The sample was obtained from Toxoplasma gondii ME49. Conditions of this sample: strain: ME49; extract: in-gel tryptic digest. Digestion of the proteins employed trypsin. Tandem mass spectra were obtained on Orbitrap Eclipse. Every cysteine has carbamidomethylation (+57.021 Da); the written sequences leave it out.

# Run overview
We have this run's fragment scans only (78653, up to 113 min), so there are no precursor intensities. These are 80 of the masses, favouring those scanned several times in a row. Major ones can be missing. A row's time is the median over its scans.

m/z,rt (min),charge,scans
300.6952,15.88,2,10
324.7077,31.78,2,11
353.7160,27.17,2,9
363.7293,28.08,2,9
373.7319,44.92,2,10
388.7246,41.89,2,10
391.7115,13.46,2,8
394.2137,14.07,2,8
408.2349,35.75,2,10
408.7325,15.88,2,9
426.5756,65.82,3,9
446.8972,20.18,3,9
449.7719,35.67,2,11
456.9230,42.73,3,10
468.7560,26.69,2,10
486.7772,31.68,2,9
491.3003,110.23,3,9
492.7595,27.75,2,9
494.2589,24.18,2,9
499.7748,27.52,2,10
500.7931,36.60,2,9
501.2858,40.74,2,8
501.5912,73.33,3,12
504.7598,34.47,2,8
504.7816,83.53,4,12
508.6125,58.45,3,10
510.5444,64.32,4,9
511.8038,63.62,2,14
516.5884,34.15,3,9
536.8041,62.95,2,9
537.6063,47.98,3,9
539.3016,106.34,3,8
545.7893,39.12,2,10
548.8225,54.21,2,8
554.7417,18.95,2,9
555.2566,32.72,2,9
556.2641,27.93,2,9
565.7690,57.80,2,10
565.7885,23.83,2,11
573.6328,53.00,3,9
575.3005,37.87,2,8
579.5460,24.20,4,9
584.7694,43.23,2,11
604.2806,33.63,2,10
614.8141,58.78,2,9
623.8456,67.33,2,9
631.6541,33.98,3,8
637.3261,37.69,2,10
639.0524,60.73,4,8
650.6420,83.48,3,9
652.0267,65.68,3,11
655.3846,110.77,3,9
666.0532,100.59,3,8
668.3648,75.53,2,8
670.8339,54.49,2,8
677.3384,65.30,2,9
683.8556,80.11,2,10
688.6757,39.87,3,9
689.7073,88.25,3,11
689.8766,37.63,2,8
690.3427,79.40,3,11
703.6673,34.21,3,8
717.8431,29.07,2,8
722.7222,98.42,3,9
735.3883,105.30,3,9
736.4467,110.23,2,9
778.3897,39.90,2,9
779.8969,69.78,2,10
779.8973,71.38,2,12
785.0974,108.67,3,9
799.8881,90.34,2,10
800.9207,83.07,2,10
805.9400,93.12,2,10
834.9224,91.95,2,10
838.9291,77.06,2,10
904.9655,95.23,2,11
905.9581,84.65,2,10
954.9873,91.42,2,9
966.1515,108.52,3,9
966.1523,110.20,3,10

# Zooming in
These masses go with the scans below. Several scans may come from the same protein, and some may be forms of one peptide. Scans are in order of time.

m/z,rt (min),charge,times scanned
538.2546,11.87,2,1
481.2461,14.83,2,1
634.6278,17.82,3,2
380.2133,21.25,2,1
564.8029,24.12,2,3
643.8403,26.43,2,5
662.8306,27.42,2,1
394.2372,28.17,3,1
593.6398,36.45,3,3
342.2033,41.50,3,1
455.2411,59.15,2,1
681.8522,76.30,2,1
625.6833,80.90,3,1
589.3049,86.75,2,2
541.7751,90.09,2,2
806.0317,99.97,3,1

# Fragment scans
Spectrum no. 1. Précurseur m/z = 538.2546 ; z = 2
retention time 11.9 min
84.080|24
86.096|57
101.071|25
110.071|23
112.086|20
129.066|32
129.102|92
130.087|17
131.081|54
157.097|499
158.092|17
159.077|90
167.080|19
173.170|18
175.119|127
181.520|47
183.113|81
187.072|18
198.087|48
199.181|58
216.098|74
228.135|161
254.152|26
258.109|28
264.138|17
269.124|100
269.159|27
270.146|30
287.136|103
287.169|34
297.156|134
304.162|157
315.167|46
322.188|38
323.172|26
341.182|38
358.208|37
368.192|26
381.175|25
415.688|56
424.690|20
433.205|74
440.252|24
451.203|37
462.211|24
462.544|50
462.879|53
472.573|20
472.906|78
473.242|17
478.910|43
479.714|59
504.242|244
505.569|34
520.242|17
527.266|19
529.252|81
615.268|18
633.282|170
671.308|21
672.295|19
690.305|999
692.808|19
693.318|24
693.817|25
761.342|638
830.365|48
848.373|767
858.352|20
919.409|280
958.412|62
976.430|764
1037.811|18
Top candidate: VGASAGEAEER - 0.99
From: NADPH--hemoprotein reductase (TGRH88_058030, A0A7J6JSU4)
Interpreted peaks:
ion	m/z
y1	175.119
y2	304.162
y3	433.205
y4	504.242
y5	633.282
y6	690.305
y7	761.342
y7^2	381.175
y8	848.373
y8^2	424.690
y9	919.409
y10	976.430
b2	157.097
b3	228.135
b4	315.167
y1-NH3	158.092
y2-NH3	287.136
y5-H2O	615.268
y6-H2O	672.295
y8-H2O	830.365
y8-H2O^2	415.688
y9-H2O^2	451.203
y10-H2O	958.412
y10-H2O^2	479.714
b4-H2O	297.156
b5-H2O	368.192
a2	129.102
a4	287.169
precursor-H2O^2	529.252
int(GA-CO)	101.071
int(GA)	129.066
int(AS-CO)	131.081
int(AS)	159.077
int(GE)	187.072
int(GAS-H2O)	198.087
int(GAS)	216.098
int(AGE)	258.109
imm R-NH3	112.086

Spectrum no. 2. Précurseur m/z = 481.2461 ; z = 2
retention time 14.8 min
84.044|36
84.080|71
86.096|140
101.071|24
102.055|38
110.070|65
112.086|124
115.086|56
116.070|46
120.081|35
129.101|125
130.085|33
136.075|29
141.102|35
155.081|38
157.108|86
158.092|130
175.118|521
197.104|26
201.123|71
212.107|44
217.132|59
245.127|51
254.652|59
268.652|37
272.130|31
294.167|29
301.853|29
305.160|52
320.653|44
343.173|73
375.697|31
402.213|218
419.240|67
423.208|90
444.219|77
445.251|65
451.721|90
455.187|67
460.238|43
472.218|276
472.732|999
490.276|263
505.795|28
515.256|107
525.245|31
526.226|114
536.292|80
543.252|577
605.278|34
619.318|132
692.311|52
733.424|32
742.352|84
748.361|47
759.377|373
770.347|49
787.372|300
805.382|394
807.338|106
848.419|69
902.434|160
Top candidate: RGEEAPFR - 0.99
From: NADPH--hemoprotein reductase (TGRH88_058030, A0A7J6JSU4)
Interpreted peaks:
ion	m/z
y1	175.118
y3	419.240
y4	490.276
y5	619.318
y6	748.361
y7	805.382
b3	343.173
b4	472.218
b5	543.252
b5^2	272.130
b6^2	320.653
b7	787.372
y1-H2O	157.108
y1-NH3	158.092
y2-NH3	305.160
y3-NH3	402.213
b2-NH3	197.104
b4-NH3	455.187
b5-H2O	525.245
b5-NH3	526.226
b7-NH3	770.347
a4	444.219
a5	515.256
a7	759.377
precursor-NH3^2	472.732
int(PF-CO)	217.132
int(PF)	245.127
imm E-H2O	84.044
imm E	102.055
imm R-NH3	112.086
imm F	120.081

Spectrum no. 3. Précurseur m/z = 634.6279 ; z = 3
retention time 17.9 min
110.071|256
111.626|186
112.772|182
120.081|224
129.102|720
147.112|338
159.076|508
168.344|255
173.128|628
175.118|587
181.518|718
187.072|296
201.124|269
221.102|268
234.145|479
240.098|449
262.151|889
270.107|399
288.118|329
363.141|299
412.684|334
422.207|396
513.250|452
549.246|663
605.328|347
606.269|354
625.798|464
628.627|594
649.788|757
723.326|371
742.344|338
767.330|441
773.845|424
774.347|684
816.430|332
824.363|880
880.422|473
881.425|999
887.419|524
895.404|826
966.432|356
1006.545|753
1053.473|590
Top candidate: QQVTFSSASAAGSHCAHR - 0.99
From: NADPH--hemoprotein reductase (TGRH88_058030, A0A7J6JSU4)
Interpreted peaks:
ion	m/z
y1	175.118
y6	767.330
y7	824.363
y7^2	412.684
y8	895.404
y9	966.432
y10	1053.473
y12^2	606.269
y13^2	649.788
y14^2	723.326
y15^2	773.845
y17^2	887.419
b2-NH3	240.098
precursor-H2O^3	628.627
imm H	110.071
imm F	120.081
y15^2 isotope	774.347

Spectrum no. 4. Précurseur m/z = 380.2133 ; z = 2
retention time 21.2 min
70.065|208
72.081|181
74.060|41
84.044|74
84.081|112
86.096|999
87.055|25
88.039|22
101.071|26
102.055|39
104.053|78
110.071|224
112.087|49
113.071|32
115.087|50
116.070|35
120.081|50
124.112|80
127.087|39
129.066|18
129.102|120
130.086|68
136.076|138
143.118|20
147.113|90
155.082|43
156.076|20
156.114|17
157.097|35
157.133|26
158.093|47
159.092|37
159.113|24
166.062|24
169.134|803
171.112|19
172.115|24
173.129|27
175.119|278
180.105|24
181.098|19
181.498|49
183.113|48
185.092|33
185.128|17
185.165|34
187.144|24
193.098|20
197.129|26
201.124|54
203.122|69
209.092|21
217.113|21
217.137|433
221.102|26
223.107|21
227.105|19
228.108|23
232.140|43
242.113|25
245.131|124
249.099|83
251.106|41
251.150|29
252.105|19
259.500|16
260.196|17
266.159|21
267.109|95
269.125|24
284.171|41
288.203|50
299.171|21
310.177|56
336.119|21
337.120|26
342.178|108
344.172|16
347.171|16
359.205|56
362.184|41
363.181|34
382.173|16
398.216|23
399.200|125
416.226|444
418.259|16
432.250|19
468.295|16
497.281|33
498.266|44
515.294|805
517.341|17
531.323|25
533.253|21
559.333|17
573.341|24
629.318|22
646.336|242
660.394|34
Top candidate: LMVGPSR - 0.99
From: NADPH--hemoprotein reductase (TGRH88_058030, A0A7J6JSU4)
Interpreted peaks:
ion	m/z
y1	175.119
y3	359.205
y4	416.226
y5	515.294
y6	646.336
b2	245.131
y1-NH3	158.093
y3-NH3	342.178
y4-H2O	398.216
y4-NH3	399.200
y5-H2O	497.281
a2	217.137
int(GP-CO)	127.087
int(VG-CO)	129.102
int(GP)	155.082
int(VG)	157.097
int(PS)	185.092
int(GPS)	242.113
imm P	70.065
imm V	72.081
imm L/I	86.096
imm M	104.053
imm R-NH3	112.087

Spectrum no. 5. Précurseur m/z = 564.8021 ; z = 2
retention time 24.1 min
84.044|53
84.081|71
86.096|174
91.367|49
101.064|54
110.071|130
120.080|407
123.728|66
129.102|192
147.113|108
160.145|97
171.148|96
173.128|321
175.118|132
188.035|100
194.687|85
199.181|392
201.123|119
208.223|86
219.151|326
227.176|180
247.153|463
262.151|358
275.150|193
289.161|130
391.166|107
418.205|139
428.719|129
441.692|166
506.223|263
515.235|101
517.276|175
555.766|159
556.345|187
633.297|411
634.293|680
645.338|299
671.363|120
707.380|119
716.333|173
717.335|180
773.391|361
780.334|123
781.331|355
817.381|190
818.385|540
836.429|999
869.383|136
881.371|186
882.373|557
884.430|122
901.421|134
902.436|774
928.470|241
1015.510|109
Top candidate: LLEQQVENR - 0.99
From: KH domain protein (TGME49_320080, A0A125YV73)
Interpreted peaks:
ion	m/z
y1	175.118
y2	289.161
y3	418.205
y4	517.276
y5	645.338
y6	773.391
y7	902.436
y8	1015.510
b2	227.176
y7-H2O	884.430
a2	199.181
imm E-H2O	84.044
imm L/I	86.096

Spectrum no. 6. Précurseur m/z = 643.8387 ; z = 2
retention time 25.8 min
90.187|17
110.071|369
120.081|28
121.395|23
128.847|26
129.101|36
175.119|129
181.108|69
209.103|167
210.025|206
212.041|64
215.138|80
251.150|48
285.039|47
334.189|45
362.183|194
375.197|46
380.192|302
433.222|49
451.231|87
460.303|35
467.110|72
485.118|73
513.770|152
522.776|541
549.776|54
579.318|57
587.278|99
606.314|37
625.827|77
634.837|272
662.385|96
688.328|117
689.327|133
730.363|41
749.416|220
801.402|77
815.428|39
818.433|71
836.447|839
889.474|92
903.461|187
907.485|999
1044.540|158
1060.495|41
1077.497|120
Top candidate: ELHASSSSSLLR - 0.99
From: NADPH--hemoprotein reductase (TGRH88_058030, A0A7J6JSU4)
Interpreted peaks:
ion	m/z
y1	175.119
y6	662.385
y7	749.416
y8	836.447
y9	907.485
y10	1044.540
y10^2	522.776
y11^2	579.318
b3	380.192
b4	451.231
y8-H2O	818.433
y9-H2O	889.474
y10-H2O^2	513.770
b3-H2O	362.183
b4-H2O	433.222
a2	215.138
precursor-H2O^2	634.837
int(HA-CO)	181.108
int(HA)	209.103
int(LH)	251.150
imm H	110.071

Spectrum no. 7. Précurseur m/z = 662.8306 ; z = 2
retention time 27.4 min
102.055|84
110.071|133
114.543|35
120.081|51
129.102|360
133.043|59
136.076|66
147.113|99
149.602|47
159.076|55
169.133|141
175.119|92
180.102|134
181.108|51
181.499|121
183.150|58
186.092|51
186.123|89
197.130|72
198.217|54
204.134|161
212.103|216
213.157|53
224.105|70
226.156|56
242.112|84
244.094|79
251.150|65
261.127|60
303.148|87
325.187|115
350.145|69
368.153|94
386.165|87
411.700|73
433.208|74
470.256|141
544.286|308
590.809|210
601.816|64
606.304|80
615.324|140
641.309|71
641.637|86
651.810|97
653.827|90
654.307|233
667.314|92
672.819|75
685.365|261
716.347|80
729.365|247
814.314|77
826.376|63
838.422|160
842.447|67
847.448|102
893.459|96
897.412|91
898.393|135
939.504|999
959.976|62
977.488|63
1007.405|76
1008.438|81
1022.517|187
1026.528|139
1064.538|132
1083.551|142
Top candidate: SGPGSPLNAPSGAGR - 0.90
From: KH domain protein (TGME49_320080, A0A125YV73)
Interpreted peaks:
ion	m/z
y1	175.119
y6	544.286
y7	615.324
y8	729.365
y9	842.447
y10	939.504
y10^2	470.256
y11	1026.528
y12	1083.551
y13^2	590.809
b3	242.112
b5	386.165
b3-H2O	224.105
b5-H2O	368.153
precursor-H2O^2	653.827
int(GPG)	212.103
int(PLN)	325.187

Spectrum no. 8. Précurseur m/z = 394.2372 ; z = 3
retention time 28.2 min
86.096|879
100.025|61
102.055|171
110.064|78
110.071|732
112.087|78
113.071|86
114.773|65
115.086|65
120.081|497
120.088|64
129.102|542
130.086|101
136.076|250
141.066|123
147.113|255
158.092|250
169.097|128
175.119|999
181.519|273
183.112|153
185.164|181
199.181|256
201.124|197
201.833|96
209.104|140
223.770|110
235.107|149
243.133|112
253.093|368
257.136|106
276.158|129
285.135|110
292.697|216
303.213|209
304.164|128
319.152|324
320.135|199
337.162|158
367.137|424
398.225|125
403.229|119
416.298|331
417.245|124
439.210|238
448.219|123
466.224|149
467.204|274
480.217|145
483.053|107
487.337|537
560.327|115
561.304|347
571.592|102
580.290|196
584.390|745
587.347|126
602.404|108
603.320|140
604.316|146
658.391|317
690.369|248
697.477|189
Top candidate: QAHFLPALKR - 0.99
From: NADPH--hemoprotein reductase (TGRH88_058030, A0A7J6JSU4)
Interpreted peaks:
ion	m/z
y1	175.119
y2	303.213
y3	416.298
y4	487.337
y5	584.390
y5^2	292.697
y6	697.477
b3	337.162
y1-NH3	158.092
b3-H2O	319.152
b3-NH3	320.135
b4-H2O	466.224
b4-NH3	467.204
b5-NH3	580.290
int(PA)	169.097
int(AH)	209.104
int(HF)	285.135
imm L/I	86.096
imm H	110.071
imm R-NH3	112.087
imm F	120.081

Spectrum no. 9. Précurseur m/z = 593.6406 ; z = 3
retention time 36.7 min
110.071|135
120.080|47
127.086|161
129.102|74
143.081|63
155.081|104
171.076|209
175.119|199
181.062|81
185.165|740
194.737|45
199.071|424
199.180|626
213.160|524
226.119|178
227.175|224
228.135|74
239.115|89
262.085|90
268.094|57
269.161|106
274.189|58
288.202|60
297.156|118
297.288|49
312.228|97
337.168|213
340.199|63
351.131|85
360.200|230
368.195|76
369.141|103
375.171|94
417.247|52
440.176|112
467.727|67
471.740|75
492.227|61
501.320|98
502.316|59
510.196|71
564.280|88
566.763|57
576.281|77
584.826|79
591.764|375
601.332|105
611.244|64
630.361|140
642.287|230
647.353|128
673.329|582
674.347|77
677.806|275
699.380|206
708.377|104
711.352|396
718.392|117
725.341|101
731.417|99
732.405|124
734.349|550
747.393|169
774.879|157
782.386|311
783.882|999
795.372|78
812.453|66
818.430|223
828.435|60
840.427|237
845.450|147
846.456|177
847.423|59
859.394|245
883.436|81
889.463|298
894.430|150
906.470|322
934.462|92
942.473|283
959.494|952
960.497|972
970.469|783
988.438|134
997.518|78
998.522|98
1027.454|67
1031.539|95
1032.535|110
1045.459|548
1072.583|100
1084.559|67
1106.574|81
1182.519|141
Top candidate: VLVLATHGEGEPTDNAR - 0.99
From: NADPH--hemoprotein reductase (TGRH88_058030, A0A7J6JSU4)
Interpreted peaks:
ion	m/z
y1	175.119
y3	360.200
y5	576.281
y6	673.329
y6^2	337.168
y8	859.394
y9	988.438
y10	1045.459
y11	1182.519
y11^2	591.764
y12^2	642.287
y13^2	677.806
y14^2	734.349
y15^2	783.882
y16^2	840.427
b2	213.160
b3	312.228
y10-H2O	1027.454
y14-H2O^2	725.341
y15-H2O^2	774.879
a2	185.165
imm H	110.071
Likely also present: GPAAAAAELTGEK [z=2] - b2 155.081, b3 226.119, b4 297.156, b5 368.195, y7 747.393, y8 818.430, y9 889.463, y11 1031.539

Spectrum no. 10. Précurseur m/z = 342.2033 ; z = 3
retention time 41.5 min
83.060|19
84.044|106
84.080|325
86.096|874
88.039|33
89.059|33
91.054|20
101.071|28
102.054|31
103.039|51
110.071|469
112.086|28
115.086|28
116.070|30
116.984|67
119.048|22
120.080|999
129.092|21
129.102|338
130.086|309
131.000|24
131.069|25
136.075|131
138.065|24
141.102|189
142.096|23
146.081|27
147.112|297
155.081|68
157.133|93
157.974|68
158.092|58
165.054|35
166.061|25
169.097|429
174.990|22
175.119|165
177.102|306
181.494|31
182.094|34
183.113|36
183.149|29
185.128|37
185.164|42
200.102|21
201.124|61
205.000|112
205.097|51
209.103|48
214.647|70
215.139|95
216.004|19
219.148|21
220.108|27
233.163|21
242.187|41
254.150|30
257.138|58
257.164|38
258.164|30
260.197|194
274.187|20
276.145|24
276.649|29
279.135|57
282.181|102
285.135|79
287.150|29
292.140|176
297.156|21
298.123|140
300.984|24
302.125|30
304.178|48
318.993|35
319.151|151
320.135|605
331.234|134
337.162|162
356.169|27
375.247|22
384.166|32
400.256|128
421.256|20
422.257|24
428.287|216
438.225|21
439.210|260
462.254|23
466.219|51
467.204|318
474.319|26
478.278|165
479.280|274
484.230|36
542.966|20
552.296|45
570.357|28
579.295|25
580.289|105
Compared with scan 8, this peptide measures about 156.10 Da lighter. Recurring here: that scan's b3. Moved by the same mass, divided by the ion's charge: scan 8's y2 to 147.112 (y1 here), y3 to 260.197 (y2 here), y4 to 331.234 (y3 here), y5 to 428.287 (y4 here), y5^2 to 214.647 (y4^2 here).
Top candidate: QAHFLPALK - 0.99
From: NADPH--hemoprotein reductase (TGRH88_058030, A0A7J6JSU4)
Interpreted peaks:
ion	m/z
y1	147.112
y2	260.197
y3	331.234
y4	428.287
y4^2	214.647
b2	200.102
b3	337.162
b4	484.230
y1-H2O	129.102
y1-NH3	130.086
y2-H2O	242.187
b2-H2O	182.094
b3-H2O	319.151
b3-NH3	320.135
b4-H2O	466.219
b4-NH3	467.204
b5-NH3	580.289
a1	101.071
int(PA-CO)	141.102
int(AL-CO)	157.133
int(PA)	169.097
int(AL)	185.128
int(AH)	209.103
int(HF-CO)	257.138
int(LPA)	282.181
int(HF)	285.135
int(AHF)	356.169
imm Q-NH3	84.044
imm K-NH3	84.080
imm L/I	86.096
imm H	110.071
imm F	120.080

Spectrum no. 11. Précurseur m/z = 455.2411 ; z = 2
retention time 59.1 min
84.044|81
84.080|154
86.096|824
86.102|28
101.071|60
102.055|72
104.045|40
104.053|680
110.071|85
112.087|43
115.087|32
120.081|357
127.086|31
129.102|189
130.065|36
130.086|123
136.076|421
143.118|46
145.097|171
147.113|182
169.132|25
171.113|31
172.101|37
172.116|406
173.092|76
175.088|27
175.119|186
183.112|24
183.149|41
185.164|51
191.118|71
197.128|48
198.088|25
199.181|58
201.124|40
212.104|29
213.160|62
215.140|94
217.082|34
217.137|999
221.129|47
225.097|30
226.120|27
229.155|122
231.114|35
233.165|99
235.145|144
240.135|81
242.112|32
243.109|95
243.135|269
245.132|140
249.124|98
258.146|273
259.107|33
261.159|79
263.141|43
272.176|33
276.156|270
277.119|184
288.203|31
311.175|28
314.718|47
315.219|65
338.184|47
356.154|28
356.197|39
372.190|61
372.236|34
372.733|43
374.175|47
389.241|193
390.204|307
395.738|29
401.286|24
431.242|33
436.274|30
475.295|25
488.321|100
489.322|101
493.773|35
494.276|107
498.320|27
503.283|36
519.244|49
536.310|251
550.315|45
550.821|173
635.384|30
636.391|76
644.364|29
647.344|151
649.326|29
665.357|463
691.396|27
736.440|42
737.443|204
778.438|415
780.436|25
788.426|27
Top candidate: MLEFIEK - 0.99
From: NADPH--hemoprotein reductase (TGRH88_058030, A0A7J6JSU4)
Interpreted peaks:
ion	m/z
y1	147.113
y2	276.156
y3	389.241
y4	536.310
y5	665.357
y6	778.438
b2	245.132
b3	374.175
y1-H2O	129.102
y1-NH3	130.086
y2-H2O	258.146
y5-H2O	647.344
a2	217.137
int(LE-CO)	215.140
int(FI-CO)	233.165
int(LE)	243.135
int(EF-CO)	249.124
int(EF-H2O)	259.107
int(FI)	261.159
int(EF)	277.119
int(LEF-H2O)	372.190
int(LEF)	390.204
int(EFIE)	519.244
imm E-H2O	84.044
imm K-NH3	84.080
imm L/I	86.096
imm E	102.055
imm M	104.053
imm F	120.081

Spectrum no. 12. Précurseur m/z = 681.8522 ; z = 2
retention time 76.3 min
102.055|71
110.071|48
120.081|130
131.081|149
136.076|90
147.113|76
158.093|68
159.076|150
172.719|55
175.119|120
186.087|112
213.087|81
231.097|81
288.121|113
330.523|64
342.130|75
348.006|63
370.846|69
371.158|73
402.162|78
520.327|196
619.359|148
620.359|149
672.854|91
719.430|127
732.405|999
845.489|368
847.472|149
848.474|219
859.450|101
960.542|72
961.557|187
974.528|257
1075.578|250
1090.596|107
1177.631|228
Top candidate: SAETELPDVFVR - 0.99
From: KH domain protein (TGME49_320080, A0A125YV73)
Interpreted peaks:
ion	m/z
y1	175.119
y4	520.327
y6	732.405
y7	845.489
y8	974.528
y9	1075.578
b2	159.076
b3	288.121
y1-NH3	158.093
b4-H2O	371.158
a2	131.081
int(PD)	213.087
int(ET)	231.097
imm E	102.055
imm F	120.081

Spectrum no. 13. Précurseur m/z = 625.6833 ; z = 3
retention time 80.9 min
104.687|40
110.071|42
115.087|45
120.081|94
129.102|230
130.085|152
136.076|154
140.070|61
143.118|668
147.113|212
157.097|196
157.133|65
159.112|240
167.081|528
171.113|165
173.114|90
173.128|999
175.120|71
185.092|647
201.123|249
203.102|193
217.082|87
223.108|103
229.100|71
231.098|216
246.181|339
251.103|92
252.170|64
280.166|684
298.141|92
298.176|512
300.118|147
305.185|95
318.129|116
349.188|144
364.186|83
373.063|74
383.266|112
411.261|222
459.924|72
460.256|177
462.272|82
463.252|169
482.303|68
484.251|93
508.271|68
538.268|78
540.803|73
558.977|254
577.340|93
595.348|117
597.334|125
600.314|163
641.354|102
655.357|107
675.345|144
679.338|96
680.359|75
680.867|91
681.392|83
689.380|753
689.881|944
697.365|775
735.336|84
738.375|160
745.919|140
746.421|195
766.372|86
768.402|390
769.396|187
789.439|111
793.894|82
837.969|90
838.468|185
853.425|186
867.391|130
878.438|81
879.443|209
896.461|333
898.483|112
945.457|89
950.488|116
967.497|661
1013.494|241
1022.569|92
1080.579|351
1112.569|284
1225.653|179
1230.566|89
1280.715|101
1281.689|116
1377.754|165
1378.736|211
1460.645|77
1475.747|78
Top candidate: SLPSLPSLLAQAPHGTSAK - 0.99
From: NADPH--hemoprotein reductase (TGRH88_058030, A0A7J6JSU4)
Interpreted peaks:
ion	m/z
y1	147.113
y3	305.185
y5	463.252
y6	600.314
y7	697.365
y7^2	349.188
y8	768.402
y9	896.461
y10	967.497
y10^2	484.251
y11	1080.579
y11^2	540.803
y12^2	597.334
y13	1280.715
y14	1377.754
y14^2	689.380
y15^2	745.919
y16^2	789.439
y17^2	837.969
y17^3	558.977
b2	201.123
b3	298.176
b6	595.348
y1-H2O	129.102
y1-NH3	130.085
y9-H2O	878.438
y9-NH3	879.443
y14-NH3^2	680.867
b3-H2O	280.166
b6-H2O	577.340
a2	173.128
int(PS-CO)	157.097
int(PS-H2O)	167.081
int(PS)	185.092
int(LPSL)	411.261
imm H	110.071
y14^2 isotope	689.881
y15^2 isotope	746.421
Likely also present: AVTESYLVDDKFFDVK [z=3] - b2 171.113, y2 246.181, y8 1013.494, y9 1112.569, y10 1225.653, y12 1475.747

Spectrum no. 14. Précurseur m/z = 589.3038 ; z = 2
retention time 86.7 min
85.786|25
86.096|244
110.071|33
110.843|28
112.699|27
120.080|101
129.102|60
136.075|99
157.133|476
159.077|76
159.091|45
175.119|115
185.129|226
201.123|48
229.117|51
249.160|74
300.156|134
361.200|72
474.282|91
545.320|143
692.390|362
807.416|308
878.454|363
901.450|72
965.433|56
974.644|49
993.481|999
Top candidate: ALDADFALWR - 0.99
From: NADPH--hemoprotein reductase (TGRH88_058030, A0A7J6JSU4)
Interpreted peaks:
ion	m/z
y1	175.119
y2	361.200
y3	474.282
y4	545.320
y5	692.390
y6	807.416
y7	878.454
y8	993.481
b2	185.129
b3	300.156
a2	157.133
int(LD-CO)	201.123
int(LD)	229.117
imm L/I	86.096
imm F	120.080
imm W	159.091

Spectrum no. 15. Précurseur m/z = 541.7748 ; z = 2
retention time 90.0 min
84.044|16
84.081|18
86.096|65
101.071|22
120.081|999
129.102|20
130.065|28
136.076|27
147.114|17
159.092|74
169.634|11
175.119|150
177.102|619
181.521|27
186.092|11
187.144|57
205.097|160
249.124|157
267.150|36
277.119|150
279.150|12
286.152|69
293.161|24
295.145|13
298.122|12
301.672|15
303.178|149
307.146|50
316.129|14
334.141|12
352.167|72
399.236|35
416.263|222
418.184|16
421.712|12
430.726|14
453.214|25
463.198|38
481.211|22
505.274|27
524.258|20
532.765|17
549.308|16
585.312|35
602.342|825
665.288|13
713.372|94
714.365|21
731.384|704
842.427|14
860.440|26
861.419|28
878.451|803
Top candidate: GFFEWLQR - 0.99
From: NADPH--hemoprotein reductase (TGRH88_058030, A0A7J6JSU4)
Interpreted peaks:
ion	m/z
y1	175.119
y2	303.178
y3	416.263
y4	602.342
y4^2	301.672
y5	731.384
y6	878.451
b2	205.097
b3	352.167
b4	481.211
y2-NH3	286.152
y3-NH3	399.236
y4-NH3	585.312
y4-NH3^2	293.161
y5-H2O	713.372
y5-NH3	714.365
y6-H2O	860.440
y6-NH3	861.419
y6-H2O^2	430.726
b4-H2O	463.198
a2	177.102
a4	453.214
precursor-H2O^2	532.765
int(FE-CO)	249.124
int(FF-CO)	267.150
int(FE)	277.119
int(FF)	295.145
int(EW)	316.129
imm E-H2O	84.044
imm L/I	86.096
imm Q	101.071
imm F	120.081
imm W	159.092

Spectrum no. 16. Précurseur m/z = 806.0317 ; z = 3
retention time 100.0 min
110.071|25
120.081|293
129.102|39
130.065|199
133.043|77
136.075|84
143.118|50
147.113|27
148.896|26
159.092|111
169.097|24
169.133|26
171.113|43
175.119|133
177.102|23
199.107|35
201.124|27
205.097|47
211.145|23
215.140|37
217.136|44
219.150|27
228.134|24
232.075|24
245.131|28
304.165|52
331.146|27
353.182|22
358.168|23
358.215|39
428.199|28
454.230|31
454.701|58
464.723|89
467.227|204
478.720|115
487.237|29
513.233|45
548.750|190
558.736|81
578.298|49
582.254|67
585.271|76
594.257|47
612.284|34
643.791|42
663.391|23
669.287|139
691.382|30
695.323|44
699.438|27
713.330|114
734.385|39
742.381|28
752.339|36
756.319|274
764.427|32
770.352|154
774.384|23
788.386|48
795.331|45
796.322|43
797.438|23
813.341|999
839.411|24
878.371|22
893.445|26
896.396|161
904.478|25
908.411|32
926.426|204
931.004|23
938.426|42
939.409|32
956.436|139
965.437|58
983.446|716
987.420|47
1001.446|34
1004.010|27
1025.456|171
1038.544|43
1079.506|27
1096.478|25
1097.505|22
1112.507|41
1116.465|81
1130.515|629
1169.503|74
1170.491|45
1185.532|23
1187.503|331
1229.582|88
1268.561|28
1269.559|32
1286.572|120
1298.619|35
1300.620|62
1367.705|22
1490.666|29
Top candidate: TPSPAMQGWCAVFGLGSSDYER - 0.98
From: NADPH--hemoprotein reductase (TGRH88_058030, A0A7J6JSU4)
Interpreted peaks:
ion	m/z
y1	175.119
y2	304.165
y3	467.227
y4	582.254
y5	669.287
y6	756.319
y7	813.341
y8	926.426
y9	983.446
y10	1130.515
y11	1229.582
y12	1300.620
b2	199.107
b5	454.230
b6	585.271
b7	713.330
b8	770.352
b9	956.436
b10	1116.465
b11	1187.503
b12	1286.572
b14	1490.666
y7-H2O	795.331
y8-H2O	908.411
y9-H2O	965.437
y10-H2O	1112.507
b7-H2O	695.323
b8-H2O	752.339
b9-H2O	938.426
b9-NH3	939.409
b12-H2O	1268.561
a2	171.113
int(PA)	169.097
int(FG-CO)	177.102
int(FG)	205.097
int(GLG)	228.134
int(CA)	232.075
int(AMQ)	331.146
int(PSPA)	353.182
int(PAMQ)	428.199
int(PSPAMQ)	612.284
imm F	120.081
imm C(cam)	133.043
imm Y	136.075
imm W	159.092
b12-H2O isotope	1269.559

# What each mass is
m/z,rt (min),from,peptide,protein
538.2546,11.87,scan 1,VGASAGEAEER,NADPH--hemoprotein reductase (A0A7J6JSU4)
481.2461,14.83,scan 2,RGEEAPFR,NADPH--hemoprotein reductase (A0A7J6JSU4)
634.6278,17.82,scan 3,QQVTFSSASAAGSHCAHR,NADPH--hemoprotein reductase (A0A7J6JSU4)
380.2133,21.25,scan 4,LMVGPSR,NADPH--hemoprotein reductase (A0A7J6JSU4)
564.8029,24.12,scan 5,LLEQQVENR,KH domain protein (A0A125YV73)
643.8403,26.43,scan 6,ELHASSSSSLLR,NADPH--hemoprotein reductase (A0A7J6JSU4)
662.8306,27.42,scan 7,SGPGSPLNAPSGAGR,KH domain protein (A0A125YV73)
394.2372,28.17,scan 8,QAHFLPALKR,NADPH--hemoprotein reductase (A0A7J6JSU4)
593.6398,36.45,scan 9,VLVLATHGEGEPTDNAR,NADPH--hemoprotein reductase (A0A7J6JSU4)
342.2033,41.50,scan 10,QAHFLPALK,NADPH--hemoprotein reductase (A0A7J6JSU4)
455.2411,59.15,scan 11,MLEFIEK,NADPH--hemoprotein reductase (A0A7J6JSU4)
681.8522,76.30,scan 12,SAETELPDVFVR,KH domain protein (A0A125YV73)
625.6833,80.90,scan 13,SLPSLPSLLAQAPHGTSAK,NADPH--hemoprotein reductase (A0A7J6JSU4)
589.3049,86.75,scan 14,ALDADFALWR,NADPH--hemoprotein reductase (A0A7J6JSU4)
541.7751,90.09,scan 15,GFFEWLQR,NADPH--hemoprotein reductase (A0A7J6JSU4)
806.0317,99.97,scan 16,TPSPAMQGWCAVFGLGSSDYER,NADPH--hemoprotein reductase (A0A7J6JSU4)

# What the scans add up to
- Scans 1, 2, 3, 4, 6, 8, 9, 10, 11, 13, 14, 15 and 16: 13 peptides of NADPH--hemoprotein reductase (TGRH88_058030, A0A7J6JSU4). These scans cover residues 52-62, 133-157, 167-188, 199-205, 209-220, 233-252, 369-383, 404-422 and 440-457 of its 949 residues.
- Scans 5, 7 and 12: 3 peptides of KH domain protein (TGME49_320080, A0A125YV73). These scans cover residues 431-439, 667-678 and 868-882 of its 1673 residues.